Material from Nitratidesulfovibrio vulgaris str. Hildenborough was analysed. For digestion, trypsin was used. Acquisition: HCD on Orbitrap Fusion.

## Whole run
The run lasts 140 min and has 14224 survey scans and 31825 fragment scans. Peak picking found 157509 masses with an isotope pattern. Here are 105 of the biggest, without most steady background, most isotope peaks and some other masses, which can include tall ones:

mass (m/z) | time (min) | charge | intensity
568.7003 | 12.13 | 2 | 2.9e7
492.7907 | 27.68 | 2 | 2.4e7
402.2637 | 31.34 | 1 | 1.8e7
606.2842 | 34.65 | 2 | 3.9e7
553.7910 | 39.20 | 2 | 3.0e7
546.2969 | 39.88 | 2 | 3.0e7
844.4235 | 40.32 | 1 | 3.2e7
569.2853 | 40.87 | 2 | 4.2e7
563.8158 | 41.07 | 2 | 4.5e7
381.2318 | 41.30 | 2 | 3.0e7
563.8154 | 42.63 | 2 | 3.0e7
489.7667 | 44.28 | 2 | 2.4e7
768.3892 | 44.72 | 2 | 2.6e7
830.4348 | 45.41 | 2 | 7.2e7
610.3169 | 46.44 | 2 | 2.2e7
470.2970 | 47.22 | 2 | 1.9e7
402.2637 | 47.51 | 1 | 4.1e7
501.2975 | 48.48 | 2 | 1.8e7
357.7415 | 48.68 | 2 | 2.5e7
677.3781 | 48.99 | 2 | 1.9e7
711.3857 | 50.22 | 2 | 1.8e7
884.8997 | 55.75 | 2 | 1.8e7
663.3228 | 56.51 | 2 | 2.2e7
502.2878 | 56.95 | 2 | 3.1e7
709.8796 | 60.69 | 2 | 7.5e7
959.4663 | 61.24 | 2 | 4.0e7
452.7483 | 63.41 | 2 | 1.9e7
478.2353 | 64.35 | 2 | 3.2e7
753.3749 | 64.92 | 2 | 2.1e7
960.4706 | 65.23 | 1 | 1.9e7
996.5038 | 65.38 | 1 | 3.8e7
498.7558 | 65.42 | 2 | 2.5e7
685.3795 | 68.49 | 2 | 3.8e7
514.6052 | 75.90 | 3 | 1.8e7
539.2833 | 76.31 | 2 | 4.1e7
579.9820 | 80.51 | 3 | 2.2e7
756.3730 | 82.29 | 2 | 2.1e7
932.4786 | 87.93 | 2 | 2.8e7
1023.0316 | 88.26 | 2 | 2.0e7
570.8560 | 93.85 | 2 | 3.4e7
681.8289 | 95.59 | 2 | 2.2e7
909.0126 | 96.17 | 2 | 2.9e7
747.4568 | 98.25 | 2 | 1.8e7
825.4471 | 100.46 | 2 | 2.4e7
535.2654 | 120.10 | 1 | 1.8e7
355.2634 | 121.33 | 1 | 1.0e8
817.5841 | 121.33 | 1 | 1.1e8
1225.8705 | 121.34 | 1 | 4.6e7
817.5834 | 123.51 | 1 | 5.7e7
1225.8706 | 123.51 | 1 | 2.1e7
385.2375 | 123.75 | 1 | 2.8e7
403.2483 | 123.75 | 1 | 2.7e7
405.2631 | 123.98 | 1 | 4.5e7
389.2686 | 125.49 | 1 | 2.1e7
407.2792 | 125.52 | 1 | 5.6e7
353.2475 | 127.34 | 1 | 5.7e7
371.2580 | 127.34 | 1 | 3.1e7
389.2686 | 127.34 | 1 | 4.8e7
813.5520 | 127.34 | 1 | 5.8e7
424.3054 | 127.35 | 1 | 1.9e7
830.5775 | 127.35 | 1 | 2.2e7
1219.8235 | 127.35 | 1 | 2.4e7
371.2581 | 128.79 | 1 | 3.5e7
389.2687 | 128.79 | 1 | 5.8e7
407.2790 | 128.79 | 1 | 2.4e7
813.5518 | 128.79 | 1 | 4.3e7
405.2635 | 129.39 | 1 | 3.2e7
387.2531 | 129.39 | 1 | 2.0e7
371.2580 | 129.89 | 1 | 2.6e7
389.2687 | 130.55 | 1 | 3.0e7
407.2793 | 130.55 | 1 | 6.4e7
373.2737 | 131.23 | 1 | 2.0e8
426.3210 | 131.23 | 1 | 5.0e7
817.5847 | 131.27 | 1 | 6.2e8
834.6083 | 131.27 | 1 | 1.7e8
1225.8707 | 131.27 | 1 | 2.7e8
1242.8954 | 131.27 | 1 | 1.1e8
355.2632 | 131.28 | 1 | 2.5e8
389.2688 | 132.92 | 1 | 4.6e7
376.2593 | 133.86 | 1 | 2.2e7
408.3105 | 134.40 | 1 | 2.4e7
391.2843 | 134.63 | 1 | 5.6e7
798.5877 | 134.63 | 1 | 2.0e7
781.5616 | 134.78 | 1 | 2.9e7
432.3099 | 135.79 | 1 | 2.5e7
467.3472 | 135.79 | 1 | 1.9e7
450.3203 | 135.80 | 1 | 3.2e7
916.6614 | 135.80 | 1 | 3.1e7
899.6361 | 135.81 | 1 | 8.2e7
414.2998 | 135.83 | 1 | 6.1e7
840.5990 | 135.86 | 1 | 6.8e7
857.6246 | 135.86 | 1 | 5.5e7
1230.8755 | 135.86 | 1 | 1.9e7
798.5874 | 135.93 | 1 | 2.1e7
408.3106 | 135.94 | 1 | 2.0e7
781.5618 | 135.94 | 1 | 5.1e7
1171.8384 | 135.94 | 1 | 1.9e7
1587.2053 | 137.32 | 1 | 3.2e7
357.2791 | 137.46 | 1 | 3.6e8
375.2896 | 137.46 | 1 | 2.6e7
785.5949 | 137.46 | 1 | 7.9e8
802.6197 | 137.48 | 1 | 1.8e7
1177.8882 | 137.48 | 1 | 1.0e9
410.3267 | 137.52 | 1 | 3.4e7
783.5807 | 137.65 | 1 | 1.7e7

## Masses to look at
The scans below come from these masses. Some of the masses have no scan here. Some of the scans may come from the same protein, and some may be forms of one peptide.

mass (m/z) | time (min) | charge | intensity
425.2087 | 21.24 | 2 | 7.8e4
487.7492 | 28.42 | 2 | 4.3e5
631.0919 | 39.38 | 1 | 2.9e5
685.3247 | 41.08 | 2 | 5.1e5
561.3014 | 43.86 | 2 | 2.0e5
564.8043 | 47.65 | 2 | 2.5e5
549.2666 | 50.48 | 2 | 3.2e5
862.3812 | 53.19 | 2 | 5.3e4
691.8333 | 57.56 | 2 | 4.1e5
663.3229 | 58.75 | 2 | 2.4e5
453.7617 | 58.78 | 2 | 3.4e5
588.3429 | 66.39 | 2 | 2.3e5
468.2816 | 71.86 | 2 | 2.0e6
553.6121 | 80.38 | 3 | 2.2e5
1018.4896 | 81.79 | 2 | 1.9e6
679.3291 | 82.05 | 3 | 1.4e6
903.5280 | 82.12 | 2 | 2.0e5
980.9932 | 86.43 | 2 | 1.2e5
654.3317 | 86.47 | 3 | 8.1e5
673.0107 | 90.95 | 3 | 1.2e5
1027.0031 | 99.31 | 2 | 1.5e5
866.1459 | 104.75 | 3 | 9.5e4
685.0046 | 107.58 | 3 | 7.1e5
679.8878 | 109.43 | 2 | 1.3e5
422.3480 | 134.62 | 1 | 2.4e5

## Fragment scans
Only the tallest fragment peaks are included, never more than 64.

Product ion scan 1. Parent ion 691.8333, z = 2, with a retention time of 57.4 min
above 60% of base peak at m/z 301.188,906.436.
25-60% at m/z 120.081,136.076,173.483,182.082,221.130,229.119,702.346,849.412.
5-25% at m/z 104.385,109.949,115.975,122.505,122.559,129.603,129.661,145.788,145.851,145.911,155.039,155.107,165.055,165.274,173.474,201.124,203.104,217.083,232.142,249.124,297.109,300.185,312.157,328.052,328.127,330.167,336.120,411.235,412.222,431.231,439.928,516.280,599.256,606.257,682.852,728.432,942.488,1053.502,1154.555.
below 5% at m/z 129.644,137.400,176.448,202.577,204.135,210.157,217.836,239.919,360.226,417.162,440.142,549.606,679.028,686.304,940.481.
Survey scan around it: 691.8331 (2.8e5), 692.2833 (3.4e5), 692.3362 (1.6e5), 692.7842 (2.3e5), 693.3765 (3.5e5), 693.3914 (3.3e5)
Assigned peaks: no assignments
Rank 1: unknown

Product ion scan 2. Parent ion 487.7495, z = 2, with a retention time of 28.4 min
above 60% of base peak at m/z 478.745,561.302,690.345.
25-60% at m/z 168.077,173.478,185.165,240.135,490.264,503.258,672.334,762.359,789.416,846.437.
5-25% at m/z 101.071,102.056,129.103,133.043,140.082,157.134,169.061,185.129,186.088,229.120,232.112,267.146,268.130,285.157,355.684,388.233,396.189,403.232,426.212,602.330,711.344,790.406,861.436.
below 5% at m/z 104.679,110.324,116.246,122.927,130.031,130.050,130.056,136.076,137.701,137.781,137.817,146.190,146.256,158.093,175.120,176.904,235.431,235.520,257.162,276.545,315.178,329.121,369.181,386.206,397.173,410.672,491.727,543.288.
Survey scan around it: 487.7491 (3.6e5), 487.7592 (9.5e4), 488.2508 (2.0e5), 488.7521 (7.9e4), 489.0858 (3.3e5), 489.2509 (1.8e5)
Assigned peaks: 690.345 is y6, 561.302 is y5, 478.745 is prec-H2O^2, 490.264 is y4, 672.334 is y6-H2O, 168.077 is b2-H2O, 789.416 is y7, 846.437 is y8, 268.130 is b3-NH3, 102.056 is immonium E, 186.088 is b2, 355.684 is b7-H2O^2, 285.157 is b3, 403.232 is y3, 267.146 is b3-H2O, 396.189 is b4-H2O, 229.120 is y2-H2O, 711.344 is b7-NH3, 101.071 is a1, 169.061 is b2-NH3, 158.093 is a2, 543.288 is y5-H2O, 386.206 is y3-NH3, 397.173 is b4-NH3, 257.162 is a3, 315.178 is internal ASR
Rank 1: QGVEASRLD (confidence 99%)

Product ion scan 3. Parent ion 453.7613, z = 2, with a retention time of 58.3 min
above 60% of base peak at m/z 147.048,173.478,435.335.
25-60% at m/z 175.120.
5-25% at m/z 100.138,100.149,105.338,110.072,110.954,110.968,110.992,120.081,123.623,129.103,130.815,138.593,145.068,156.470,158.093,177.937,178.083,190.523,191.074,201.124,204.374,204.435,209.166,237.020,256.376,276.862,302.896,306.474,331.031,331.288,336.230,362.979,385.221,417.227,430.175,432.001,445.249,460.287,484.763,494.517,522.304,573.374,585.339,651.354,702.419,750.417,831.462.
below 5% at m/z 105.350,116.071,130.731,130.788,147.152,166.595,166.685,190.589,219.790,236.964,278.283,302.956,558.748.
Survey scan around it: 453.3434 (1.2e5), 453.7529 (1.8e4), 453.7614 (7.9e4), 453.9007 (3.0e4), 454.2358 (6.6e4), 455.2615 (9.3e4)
Assigned peaks: 175.120 is y1, 750.417 is y6, 445.249 is prec-NH3^2, 120.081 is immonium F, 158.093 is y1-NH3, 585.339 is b5, 385.221 is b3, 522.304 is y4, 651.354 is y5
Rank 1: RVELSFR (confidence 98%)

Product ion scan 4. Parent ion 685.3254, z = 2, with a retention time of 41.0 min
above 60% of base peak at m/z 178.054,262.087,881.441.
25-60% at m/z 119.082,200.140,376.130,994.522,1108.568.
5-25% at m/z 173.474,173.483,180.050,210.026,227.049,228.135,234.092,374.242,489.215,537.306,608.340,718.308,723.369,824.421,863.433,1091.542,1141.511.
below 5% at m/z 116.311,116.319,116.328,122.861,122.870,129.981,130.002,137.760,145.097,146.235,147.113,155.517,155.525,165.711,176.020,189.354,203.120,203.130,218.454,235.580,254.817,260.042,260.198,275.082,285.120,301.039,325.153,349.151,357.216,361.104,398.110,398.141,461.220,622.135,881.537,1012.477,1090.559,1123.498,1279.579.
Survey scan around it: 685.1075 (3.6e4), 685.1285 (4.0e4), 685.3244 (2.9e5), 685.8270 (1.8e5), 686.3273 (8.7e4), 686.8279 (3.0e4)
Assigned peaks: 881.441 is y8, 262.087 is b2, 1108.568 is y10, 200.140 is internal NL-CO, 994.522 is y9, 376.130 is b3, 608.340 is y5, 723.369 is y6, 824.421 is y7, 374.242 is y3, 537.306 is y4, 234.092 is a2, 1091.542 is y10-NH3, 228.135 is internal NL, 863.433 is y8-H2O, 489.215 is b4, 461.220 is a4, 275.082 is internal C(cam)N, 147.113 is y1, 1090.559 is y10-H2O, 349.151 is internal AYN, 357.216 is y3-NH3, 260.198 is y2
Rank 1: TC(cam)NLGTDAYNLK (confidence 99%)

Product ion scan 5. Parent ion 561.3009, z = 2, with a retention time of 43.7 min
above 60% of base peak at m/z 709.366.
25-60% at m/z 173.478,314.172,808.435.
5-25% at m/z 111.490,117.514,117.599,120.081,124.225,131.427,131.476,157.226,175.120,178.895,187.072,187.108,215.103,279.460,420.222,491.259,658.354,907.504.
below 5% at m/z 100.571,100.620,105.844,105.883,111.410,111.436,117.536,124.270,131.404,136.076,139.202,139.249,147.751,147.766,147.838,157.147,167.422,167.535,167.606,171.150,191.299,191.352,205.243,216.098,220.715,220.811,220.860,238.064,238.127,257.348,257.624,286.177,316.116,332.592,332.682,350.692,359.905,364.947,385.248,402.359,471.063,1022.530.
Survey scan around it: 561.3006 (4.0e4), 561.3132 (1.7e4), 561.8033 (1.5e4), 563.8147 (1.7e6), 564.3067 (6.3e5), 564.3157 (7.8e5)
Assigned peaks: 709.366 is y7, 808.435 is y8, 314.172 is b3, 215.103 is b2, 491.259 is y5, 420.222 is y4, 175.120 is y1, 187.108 is a2, 907.504 is y9, 120.081 is immonium F, 1022.530 is y10, 286.177 is a3
Rank 1: VDVVFAAASSR (confidence 99%)

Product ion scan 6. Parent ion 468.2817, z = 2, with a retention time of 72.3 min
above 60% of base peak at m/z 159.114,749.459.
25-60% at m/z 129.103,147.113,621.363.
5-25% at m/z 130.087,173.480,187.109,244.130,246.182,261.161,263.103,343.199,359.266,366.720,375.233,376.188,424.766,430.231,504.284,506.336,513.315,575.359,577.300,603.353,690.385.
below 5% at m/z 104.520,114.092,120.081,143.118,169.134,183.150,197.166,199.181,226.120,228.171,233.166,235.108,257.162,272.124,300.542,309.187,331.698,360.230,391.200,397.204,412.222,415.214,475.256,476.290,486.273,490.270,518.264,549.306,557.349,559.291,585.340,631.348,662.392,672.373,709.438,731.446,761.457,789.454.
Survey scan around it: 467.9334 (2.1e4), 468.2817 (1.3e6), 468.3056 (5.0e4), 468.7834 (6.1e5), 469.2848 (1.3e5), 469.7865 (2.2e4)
Assigned peaks: 159.114 is a2, 749.459 is y6, 129.103 is y1-H2O, 147.113 is y1, 621.363 is y5, 130.087 is y1-NH3, 375.233 is y6^2, 603.353 is y5-H2O, 376.188 is internal DFL, 504.284 is internal KDFL, 246.182 is y2, 506.336 is y4, 690.385 is b6, 187.109 is b2, 366.720 is y6-NH3^2, 244.130 is internal KD, 430.231 is b4, 577.300 is b5, 263.103 is internal DF, 424.766 is y7^2, 359.266 is y3, 261.161 is internal FL, 343.199 is internal VKD, 228.171 is y2-H2O, 662.392 is a6, 475.256 is internal DFLV, 391.200 is internal KDF, 789.454 is b7, 731.446 is y6-H2O, 233.166 is internal FL-CO, 672.373 is b6-H2O, 549.306 is a5, 120.081 is immonium F, 235.108 is internal DF-CO, 559.291 is b5-H2O, 761.457 is a7, 412.222 is b4-H2O, 490.270 is internal VKDF, 360.230 is internal FLV
Rank 1: SVKDFLVK (confidence 99%)

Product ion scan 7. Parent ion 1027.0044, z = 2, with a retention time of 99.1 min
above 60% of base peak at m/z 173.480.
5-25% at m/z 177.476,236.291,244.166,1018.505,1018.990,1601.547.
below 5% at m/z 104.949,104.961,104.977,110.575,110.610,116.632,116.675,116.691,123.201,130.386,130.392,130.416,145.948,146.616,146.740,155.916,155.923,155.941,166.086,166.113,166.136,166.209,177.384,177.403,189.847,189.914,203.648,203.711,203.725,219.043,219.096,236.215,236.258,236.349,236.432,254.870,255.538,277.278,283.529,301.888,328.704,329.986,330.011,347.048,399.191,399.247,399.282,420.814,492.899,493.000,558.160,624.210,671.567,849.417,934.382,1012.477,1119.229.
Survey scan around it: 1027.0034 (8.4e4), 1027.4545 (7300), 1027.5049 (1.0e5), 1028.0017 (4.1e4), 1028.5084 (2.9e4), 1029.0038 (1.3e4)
Assigned peaks: 1018.505 is prec-NH3^2, 244.166 is y2, 849.417 is y8
Rank 1: QGVEASRLDTFGFGESQPK (confidence 60%)

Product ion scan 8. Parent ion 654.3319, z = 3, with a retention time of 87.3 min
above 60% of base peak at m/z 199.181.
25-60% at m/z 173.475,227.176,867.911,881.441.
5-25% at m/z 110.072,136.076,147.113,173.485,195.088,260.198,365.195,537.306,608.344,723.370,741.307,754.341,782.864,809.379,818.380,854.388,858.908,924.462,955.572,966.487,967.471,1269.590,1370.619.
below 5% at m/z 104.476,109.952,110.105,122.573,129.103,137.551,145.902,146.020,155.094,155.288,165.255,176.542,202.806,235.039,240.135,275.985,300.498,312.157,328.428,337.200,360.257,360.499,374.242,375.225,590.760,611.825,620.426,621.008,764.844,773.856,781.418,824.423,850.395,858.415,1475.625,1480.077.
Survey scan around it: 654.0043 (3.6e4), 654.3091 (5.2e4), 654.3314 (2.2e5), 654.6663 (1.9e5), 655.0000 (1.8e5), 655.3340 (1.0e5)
Compared with scan 4, this peptide measures about 591.34 Da heavier. Shared peaks include scan 4's y1, y2, y3, y4, y5, y6, y7 and y8. Moved by the same mass: that scan's b3 to 967.471 (b9 here).
Assigned peaks: 199.181 is a2, 227.176 is b2, 881.441 is y8, 867.911 is y16^2, 260.198 is y2, 858.908 is y16-H2O^2, 608.344 is y5, 723.370 is y6, 967.471 is b9, 147.113 is y1, 365.195 is internal VAGH, 818.380 is y15^2, 136.076 is immonium Y, 1370.619 is y12, 809.379 is y15-H2O^2, 195.088 is internal GH, 537.306 is y4, 782.864 is y14^2, 1269.590 is y11, 924.462 is y17^2, 110.072 is immonium H, 824.423 is y7, 129.103 is y1-H2O, 773.856 is y14-H2O^2, 374.242 is y3
Rank 1: LLVAGHTC(cam)N(deam)LGTDAYNLK (confidence 98%)

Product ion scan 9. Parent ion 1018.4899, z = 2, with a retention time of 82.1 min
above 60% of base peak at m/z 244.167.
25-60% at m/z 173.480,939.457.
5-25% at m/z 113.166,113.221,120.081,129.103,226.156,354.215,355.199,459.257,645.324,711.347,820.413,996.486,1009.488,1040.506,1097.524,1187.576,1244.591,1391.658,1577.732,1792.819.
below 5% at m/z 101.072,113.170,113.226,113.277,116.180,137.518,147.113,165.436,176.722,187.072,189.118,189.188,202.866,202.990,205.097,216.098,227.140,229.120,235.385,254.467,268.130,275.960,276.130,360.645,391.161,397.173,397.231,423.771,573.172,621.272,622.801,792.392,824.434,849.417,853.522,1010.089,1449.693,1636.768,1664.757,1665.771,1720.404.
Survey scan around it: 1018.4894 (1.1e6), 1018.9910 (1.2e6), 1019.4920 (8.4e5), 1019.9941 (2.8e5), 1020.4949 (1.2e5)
Assigned peaks: 244.167 is y2, 939.457 is b9, 1244.591 is b12, 1792.819 is b17, 226.156 is y2-H2O, 1097.524 is y10, 459.257 is y4, 1009.488 is prec-H2O^2, 355.199 is y3-NH3, 1187.576 is b11, 996.486 is y9, 1577.732 is b15, 129.103 is y1-H2O, 645.324 is y6, 1040.506 is b10, 711.347 is b7, 820.413 is y15^2, 1391.658 is b13, 354.215 is y3-H2O, 120.081 is immonium F, 147.113 is y1, 1665.771 is b16 iso1, 1664.757 is b16, 849.417 is y8, 397.173 is b4, 1636.768 is a16, 824.434 is b8, 622.801 is b12^2, 792.392 is y7, 187.072 is internal GE, 391.161 is internal GFGE, 268.130 is b3, 227.140 is y2-NH3, 101.072 is immonium Q, 205.097 is internal FG, 229.120 is internal VE, 216.098 is internal SQ
Rank 1: (pyro)-QGVEASRLDTFGFGESQPK (confidence 99%)

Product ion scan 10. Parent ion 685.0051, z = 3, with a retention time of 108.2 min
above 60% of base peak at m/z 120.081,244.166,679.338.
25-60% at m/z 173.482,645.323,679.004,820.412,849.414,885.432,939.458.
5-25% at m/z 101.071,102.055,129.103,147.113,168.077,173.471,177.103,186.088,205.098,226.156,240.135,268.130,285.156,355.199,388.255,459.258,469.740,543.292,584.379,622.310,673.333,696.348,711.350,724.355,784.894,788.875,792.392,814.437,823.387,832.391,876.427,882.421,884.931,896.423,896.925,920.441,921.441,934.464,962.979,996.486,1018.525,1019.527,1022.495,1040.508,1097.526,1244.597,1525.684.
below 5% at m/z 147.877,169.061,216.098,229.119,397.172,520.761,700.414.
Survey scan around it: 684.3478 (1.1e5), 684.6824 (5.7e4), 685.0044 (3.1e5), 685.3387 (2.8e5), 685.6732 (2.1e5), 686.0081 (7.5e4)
Relative to scan 9, this peptide measures about 17.03 Da heavier. The peaks in common include that scan's y2, y4, y6, y7, y8, y9, y10 and y15^2. Shifted by that mass: that scan's b3 to 285.156.
Assigned peaks: 120.081 is immonium F, 244.166 is y2, 679.338 is prec-NH3^3, 645.323 is y6, 679.004 is prec-H2O^3, 849.414 is y8, 885.432 is y16^2 iso1, 820.412 is y15^2, 939.458 is b9-NH3, 884.931 is y16^2, 1040.508 is b10-NH3, 459.258 is y4, 792.392 is y7, 1244.597 is b12-NH3, 168.077 is b2-H2O, 896.925 is b17-H2O^2 iso1, 469.740 is b9-H2O^2, 226.156 is y2-H2O, 784.894 is y14^2, 186.088 is b2, 268.130 is b3-NH3, 177.103 is internal FG-CO, 962.979 is y18^2, 129.103 is y1-H2O, 788.875 is b15-H2O^2, 285.156 is b3, 934.464 is y17^2, 101.071 is a1, 147.113 is y1, 996.486 is y9, 724.355 is b14-H2O^2, 876.427 is y16-NH3^2, 355.199 is y3-NH3, 832.391 is y8-NH3, 102.055 is immonium E, 896.423 is b17-H2O^2, 622.310 is b12-H2O^2, 1097.526 is y10, 205.098 is internal FG, 711.350 is b7-NH3, 397.172 is b4-NH3, 520.761 is b10-NH3^2, 169.061 is b2-NH3, 229.119 is internal VE, 216.098 is internal SQ
Rank 1: QGVEASRLDTFGFGESQPK (confidence 99%)
Looks chimeric with: FKENC(cam)AVALGFDDPVAVAK, 3+, precursor 684.35. Ions: 388.255 is y4, 584.379 is y6, 814.437 is y8, 1018.525 is y10

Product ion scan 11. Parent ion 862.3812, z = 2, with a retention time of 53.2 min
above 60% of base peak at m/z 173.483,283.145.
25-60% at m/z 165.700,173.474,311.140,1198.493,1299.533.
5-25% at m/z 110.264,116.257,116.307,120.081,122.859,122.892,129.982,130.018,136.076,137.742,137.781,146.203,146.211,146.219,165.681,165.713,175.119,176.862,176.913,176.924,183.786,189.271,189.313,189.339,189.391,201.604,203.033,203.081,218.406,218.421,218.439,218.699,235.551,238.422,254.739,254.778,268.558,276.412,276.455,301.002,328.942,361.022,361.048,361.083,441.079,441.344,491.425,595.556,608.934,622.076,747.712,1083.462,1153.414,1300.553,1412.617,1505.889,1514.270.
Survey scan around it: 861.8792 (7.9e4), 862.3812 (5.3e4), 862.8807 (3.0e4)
Assigned peaks: no assignments
Rank 1: none found

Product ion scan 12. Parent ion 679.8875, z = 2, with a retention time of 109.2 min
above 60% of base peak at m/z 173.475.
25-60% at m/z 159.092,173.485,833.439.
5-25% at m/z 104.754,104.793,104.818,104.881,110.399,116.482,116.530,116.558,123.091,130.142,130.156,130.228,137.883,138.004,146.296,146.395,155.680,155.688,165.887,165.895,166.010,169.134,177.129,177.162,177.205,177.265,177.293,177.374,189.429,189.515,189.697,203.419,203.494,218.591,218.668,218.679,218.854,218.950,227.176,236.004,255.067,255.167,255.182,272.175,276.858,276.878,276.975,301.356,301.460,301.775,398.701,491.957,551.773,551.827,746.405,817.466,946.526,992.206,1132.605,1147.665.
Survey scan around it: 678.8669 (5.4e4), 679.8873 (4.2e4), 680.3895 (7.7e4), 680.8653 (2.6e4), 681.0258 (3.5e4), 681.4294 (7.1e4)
Assigned peaks: 833.439 is y9, 159.092 is immonium W, 946.526 is y10, 1132.605 is y11, 227.176 is b2, 746.405 is y8
Rank 1: ILWLSGVGDLASK (confidence 90%)

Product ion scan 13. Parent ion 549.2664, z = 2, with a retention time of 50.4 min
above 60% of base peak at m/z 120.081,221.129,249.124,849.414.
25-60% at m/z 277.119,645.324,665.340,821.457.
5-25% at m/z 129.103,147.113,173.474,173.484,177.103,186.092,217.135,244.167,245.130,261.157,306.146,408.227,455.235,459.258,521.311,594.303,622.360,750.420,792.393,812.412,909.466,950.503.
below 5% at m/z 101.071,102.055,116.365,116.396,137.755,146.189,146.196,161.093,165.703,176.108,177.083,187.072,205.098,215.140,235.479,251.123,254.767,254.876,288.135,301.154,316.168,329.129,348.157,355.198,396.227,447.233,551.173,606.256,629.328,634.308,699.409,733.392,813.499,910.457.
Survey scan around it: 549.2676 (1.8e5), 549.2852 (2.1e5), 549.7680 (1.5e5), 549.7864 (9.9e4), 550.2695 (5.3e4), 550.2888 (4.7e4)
Relative to scan 10, this peptide measures about 955.48 Da lighter. Shared peaks include scan 10's y1, y2, y4, y6, y7 and y8.
Assigned peaks: 221.129 is a2, 120.081 is immonium F, 849.414 is y8, 249.124 is b2, 645.324 is y6, 244.167 is y2, 792.393 is y7, 306.146 is b3, 129.103 is y1-H2O, 177.103 is internal FG-CO, 459.258 is y4, 147.113 is y1, 205.098 is internal FG, 102.055 is immonium E, 355.198 is y3-NH3, 101.071 is immonium Q, 187.072 is internal GE, 288.135 is b3-H2O
Rank 1: TFGFGESQPK (confidence 99%)

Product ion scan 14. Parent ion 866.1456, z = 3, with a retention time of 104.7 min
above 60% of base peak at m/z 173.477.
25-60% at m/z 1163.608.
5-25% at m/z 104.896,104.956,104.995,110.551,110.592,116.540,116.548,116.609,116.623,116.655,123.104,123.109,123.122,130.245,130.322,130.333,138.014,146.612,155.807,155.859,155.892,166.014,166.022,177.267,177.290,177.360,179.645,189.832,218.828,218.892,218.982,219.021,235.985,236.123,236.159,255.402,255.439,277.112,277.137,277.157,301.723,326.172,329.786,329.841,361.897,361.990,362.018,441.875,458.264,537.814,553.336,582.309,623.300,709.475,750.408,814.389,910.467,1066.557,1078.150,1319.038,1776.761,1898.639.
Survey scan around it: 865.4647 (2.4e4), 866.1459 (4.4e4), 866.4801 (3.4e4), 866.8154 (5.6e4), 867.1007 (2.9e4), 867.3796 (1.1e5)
Assigned peaks: 1163.608 is y12, 582.309 is y12^2, 1066.557 is y11, 553.336 is b6-H2O, 910.467 is y9
Rank 1: TLTALAPDLPVEVIPGVTSYQAAAAK (confidence 60%)

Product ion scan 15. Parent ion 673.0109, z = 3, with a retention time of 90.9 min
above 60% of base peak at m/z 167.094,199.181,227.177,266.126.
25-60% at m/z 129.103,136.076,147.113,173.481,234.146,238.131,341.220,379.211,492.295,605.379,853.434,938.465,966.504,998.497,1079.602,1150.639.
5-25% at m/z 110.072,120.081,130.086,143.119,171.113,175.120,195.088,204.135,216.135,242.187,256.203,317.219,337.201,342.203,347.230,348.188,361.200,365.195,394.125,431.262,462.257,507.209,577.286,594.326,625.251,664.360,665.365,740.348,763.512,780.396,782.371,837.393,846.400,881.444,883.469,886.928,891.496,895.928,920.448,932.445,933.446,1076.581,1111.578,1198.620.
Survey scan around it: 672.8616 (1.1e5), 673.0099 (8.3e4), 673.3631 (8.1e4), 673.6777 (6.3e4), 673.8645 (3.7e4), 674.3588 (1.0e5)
Assigned peaks: no assignments
Rank 1: unknown

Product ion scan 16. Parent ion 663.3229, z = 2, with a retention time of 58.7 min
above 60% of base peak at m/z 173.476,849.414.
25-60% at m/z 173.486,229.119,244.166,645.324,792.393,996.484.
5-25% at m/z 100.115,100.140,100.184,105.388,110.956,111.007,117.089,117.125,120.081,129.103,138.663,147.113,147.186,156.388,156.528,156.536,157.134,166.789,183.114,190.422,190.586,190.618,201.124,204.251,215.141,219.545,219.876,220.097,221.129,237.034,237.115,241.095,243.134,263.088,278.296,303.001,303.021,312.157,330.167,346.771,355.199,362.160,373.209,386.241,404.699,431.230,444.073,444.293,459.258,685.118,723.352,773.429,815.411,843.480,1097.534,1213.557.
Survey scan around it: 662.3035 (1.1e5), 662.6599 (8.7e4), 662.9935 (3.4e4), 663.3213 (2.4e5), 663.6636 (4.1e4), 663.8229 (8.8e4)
Compared with scan 13, the neutral mass is about 228.11 Da heavier. Recurring here: scan 13's y1, y2, y4, y6, y7 and y8.
Assigned peaks: 849.414 is y8, 229.119 is b2, 645.324 is y6, 244.166 is y2, 996.484 is y9, 792.393 is y7, 312.157 is b3-H2O, 120.081 is immonium F, 330.167 is b3, 459.258 is y4, 1097.534 is y10, 201.124 is a2, 147.113 is y1, 129.103 is y1-H2O, 355.199 is y3-NH3
Rank 1: LDTFGFGESQPK (confidence 99%)

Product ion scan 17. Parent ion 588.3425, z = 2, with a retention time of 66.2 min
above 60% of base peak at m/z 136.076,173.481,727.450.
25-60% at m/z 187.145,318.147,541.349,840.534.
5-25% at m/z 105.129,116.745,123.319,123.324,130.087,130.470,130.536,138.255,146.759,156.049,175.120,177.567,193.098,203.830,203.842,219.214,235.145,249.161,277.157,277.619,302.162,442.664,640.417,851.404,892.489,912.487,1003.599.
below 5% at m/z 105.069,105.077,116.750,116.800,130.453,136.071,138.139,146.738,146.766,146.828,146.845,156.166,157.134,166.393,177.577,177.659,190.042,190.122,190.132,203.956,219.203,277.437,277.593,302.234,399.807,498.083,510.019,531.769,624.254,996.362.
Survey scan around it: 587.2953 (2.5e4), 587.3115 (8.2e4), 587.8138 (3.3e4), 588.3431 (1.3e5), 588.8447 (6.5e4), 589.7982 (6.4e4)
Assigned peaks: 727.450 is y7, 136.076 is immonium Y, 541.349 is y5, 318.147 is b3-H2O, 840.534 is y8, 1003.599 is y9, 640.417 is y6, 175.120 is y1
Rank 1: ATYISVPGLVR (confidence 98%)

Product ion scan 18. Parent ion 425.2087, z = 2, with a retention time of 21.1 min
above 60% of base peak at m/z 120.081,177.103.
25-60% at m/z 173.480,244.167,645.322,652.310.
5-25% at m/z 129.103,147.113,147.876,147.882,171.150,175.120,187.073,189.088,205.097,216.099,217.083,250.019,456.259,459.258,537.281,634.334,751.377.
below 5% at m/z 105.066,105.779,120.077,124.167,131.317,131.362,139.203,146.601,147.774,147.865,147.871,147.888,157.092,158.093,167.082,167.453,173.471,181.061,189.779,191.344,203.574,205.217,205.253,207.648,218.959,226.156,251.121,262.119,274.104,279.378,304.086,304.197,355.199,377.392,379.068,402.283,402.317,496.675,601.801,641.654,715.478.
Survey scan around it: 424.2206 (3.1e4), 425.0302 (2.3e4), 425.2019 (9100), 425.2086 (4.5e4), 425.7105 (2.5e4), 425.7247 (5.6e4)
Compared with scan 13, the neutral mass is about 248.12 Da lighter. Shared peaks include scan 13's y1, y2, y4 and y6.
Assigned peaks: 177.103 is a2, 120.081 is immonium F, 645.322 is y6, 244.167 is y2, 129.103 is y1-H2O, 147.113 is y1, 459.258 is y4, 189.088 is internal ES-CO, 205.097 is b2, 216.099 is internal SQ, 217.083 is internal ES, 187.073 is internal GE, 355.199 is y3-NH3, 226.156 is y2-H2O, 274.104 is internal GES, 262.119 is b3
Rank 1: GFGESQPK (confidence 95%)

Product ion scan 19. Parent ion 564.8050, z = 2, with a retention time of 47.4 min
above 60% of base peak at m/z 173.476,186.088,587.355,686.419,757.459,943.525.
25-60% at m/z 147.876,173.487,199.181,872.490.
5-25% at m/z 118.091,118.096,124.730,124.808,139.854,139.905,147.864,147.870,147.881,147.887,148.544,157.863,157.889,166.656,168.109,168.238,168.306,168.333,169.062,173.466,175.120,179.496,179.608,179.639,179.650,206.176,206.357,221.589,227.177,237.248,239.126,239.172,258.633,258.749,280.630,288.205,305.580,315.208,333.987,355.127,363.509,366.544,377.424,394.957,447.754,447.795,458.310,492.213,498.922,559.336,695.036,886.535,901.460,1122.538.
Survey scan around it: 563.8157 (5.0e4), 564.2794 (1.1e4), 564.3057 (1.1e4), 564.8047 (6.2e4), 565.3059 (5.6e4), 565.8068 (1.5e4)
Assigned peaks: 943.525 is y9, 186.088 is b2, 686.419 is y6, 587.355 is y5, 757.459 is y7, 872.490 is y8, 169.062 is b2-NH3, 175.120 is y1, 355.127 is b4-NH3, 458.310 is y4, 288.205 is y2
Rank 1: ANADAVEAVLR (confidence 99%)

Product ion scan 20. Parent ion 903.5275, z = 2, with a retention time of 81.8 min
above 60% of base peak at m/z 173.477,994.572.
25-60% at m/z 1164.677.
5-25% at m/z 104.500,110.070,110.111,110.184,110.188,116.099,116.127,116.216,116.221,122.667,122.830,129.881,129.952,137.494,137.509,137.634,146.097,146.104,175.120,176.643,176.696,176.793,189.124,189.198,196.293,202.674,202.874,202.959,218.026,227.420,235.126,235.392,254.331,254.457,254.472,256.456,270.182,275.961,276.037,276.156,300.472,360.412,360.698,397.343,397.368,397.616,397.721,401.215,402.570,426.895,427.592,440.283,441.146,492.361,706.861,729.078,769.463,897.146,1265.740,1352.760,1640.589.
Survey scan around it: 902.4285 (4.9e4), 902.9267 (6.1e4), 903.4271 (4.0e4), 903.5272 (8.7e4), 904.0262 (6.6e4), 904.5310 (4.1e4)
Assigned peaks: 994.572 is y9, 1164.677 is y11, 270.182 is b3, 769.463 is y7, 1352.760 is y13, 1265.740 is y12, 175.120 is y1
Rank 1: VAVLASTGLPQPVVEAVR (confidence 90%)

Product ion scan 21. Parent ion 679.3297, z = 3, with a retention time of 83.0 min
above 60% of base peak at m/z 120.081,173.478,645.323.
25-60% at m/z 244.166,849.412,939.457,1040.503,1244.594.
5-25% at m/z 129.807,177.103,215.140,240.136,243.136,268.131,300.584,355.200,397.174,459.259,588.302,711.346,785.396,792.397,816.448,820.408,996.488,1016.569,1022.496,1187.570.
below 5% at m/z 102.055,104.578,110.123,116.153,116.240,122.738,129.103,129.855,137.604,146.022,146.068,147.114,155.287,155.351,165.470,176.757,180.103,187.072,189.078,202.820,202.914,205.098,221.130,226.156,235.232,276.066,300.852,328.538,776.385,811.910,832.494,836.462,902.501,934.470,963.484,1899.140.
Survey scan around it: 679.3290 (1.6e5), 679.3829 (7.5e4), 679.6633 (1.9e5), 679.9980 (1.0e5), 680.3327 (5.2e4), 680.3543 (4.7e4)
The same neutral mass as scan 9, in a different charge state. Recurring here: that scan's y1, y2, y4, y6, y7, y8, y9 and y15^2.
Assigned peaks: 120.081 is immonium F, 645.323 is y6, 849.412 is y8, 1040.503 is b10, 244.166 is y2, 939.457 is b9, 1244.594 is b12, 792.397 is y7, 177.103 is internal FG-CO, 1022.496 is b10-H2O, 996.488 is y9, 459.259 is y4, 820.408 is y15^2, 240.136 is a3, 588.302 is y5, 397.174 is b4, 1187.570 is b11, 268.131 is b3, 355.200 is y3-NH3, 711.346 is b7, 226.156 is y2-H2O, 102.055 is immonium E, 205.098 is internal FG, 129.103 is y1-H2O, 147.114 is y1, 187.072 is internal GE, 776.385 is y14-NH3^2, 811.910 is y15-NH3^2, 221.130 is y4-H2O^2, 934.470 is y17^2
Rank 1: (pyro)-QGVEASRLDTFGFGESQPK (confidence 99%)

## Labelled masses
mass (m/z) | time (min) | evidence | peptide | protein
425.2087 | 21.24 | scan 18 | GFGESQPK | OmpA family protein (Q72C62)
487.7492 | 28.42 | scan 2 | QGVEASRLD | OmpA family protein (Q72C62)
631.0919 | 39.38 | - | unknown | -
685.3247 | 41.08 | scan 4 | TC(cam)NLGTDAYNLK | OmpA family protein (Q72C62)
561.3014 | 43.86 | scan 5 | VDVVFAAASSR | cobI
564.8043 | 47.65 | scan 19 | ANADAVEAVLR | cobI
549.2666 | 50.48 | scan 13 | TFGFGESQPK | OmpA family protein (Q72C62)
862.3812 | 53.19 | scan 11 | unknown | -
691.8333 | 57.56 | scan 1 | unknown | -
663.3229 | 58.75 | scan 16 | LDTFGFGESQPK | OmpA family protein (Q72C62)
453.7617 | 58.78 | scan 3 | RVELSFR | OmpA family protein (Q72C62)
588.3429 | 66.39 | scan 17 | ATYISVPGLVR | Dehydrogenase, putative (Q72WJ1)
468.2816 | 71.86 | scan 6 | SVKDFLVK | OmpA family protein (Q72C62)
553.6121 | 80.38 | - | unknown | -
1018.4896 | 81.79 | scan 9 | (pyro)-QGVEASRLDTFGFGESQPK | OmpA family protein (Q72C62)
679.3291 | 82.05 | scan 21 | (pyro)-QGVEASRLDTFGFGESQPK | OmpA family protein (Q72C62)
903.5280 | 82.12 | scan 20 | VAVLASTGLPQPVVEAVR | Dehydrogenase, putative (Q72WJ1)
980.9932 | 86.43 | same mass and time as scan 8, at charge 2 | LLVAGHTC(cam)N(deam)LGTDAYNLK | OmpA family protein (Q72C62)
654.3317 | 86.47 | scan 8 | LLVAGHTC(cam)N(deam)LGTDAYNLK | OmpA family protein (Q72C62)
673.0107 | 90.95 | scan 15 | unknown | -
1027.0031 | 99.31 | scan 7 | QGVEASRLDTFGFGESQPK (uncertain) | OmpA family protein (Q72C62), if the peptide is right
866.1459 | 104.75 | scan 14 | TLTALAPDLPVEVIPGVTSYQAAAAK (uncertain) | cobI, if the peptide is right
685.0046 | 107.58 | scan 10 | QGVEASRLDTFGFGESQPK | OmpA family protein (Q72C62)
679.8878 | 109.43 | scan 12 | ILWLSGVGDLASK | Dehydrogenase, putative (Q72WJ1)
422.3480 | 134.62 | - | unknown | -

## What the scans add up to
- Scans 2, 3, 4, 6, 8, 9, 10, 13, 16, 18 and 21: 9 peptides of OmpA family protein (DVU_1422, Q72C62). These scans cover residues 286-303, 311-337 and 351-357 of its 357 residues. Scan 7 may belong here too.
- Scans 5 and 19: 2 peptides of Precorrin-2 C20-methyltransferase (cobI, Q72ED2). These scans cover residues 30-40 and 80-90 of its 256 residues. Scan 14 may belong here too.
- Scans 12, 17 and 20: 3 peptides of Dehydrogenase, putative (DVUA0098, Q72WJ1). These scans cover residues 4-14, 35-52 and 162-174 of its 349 residues.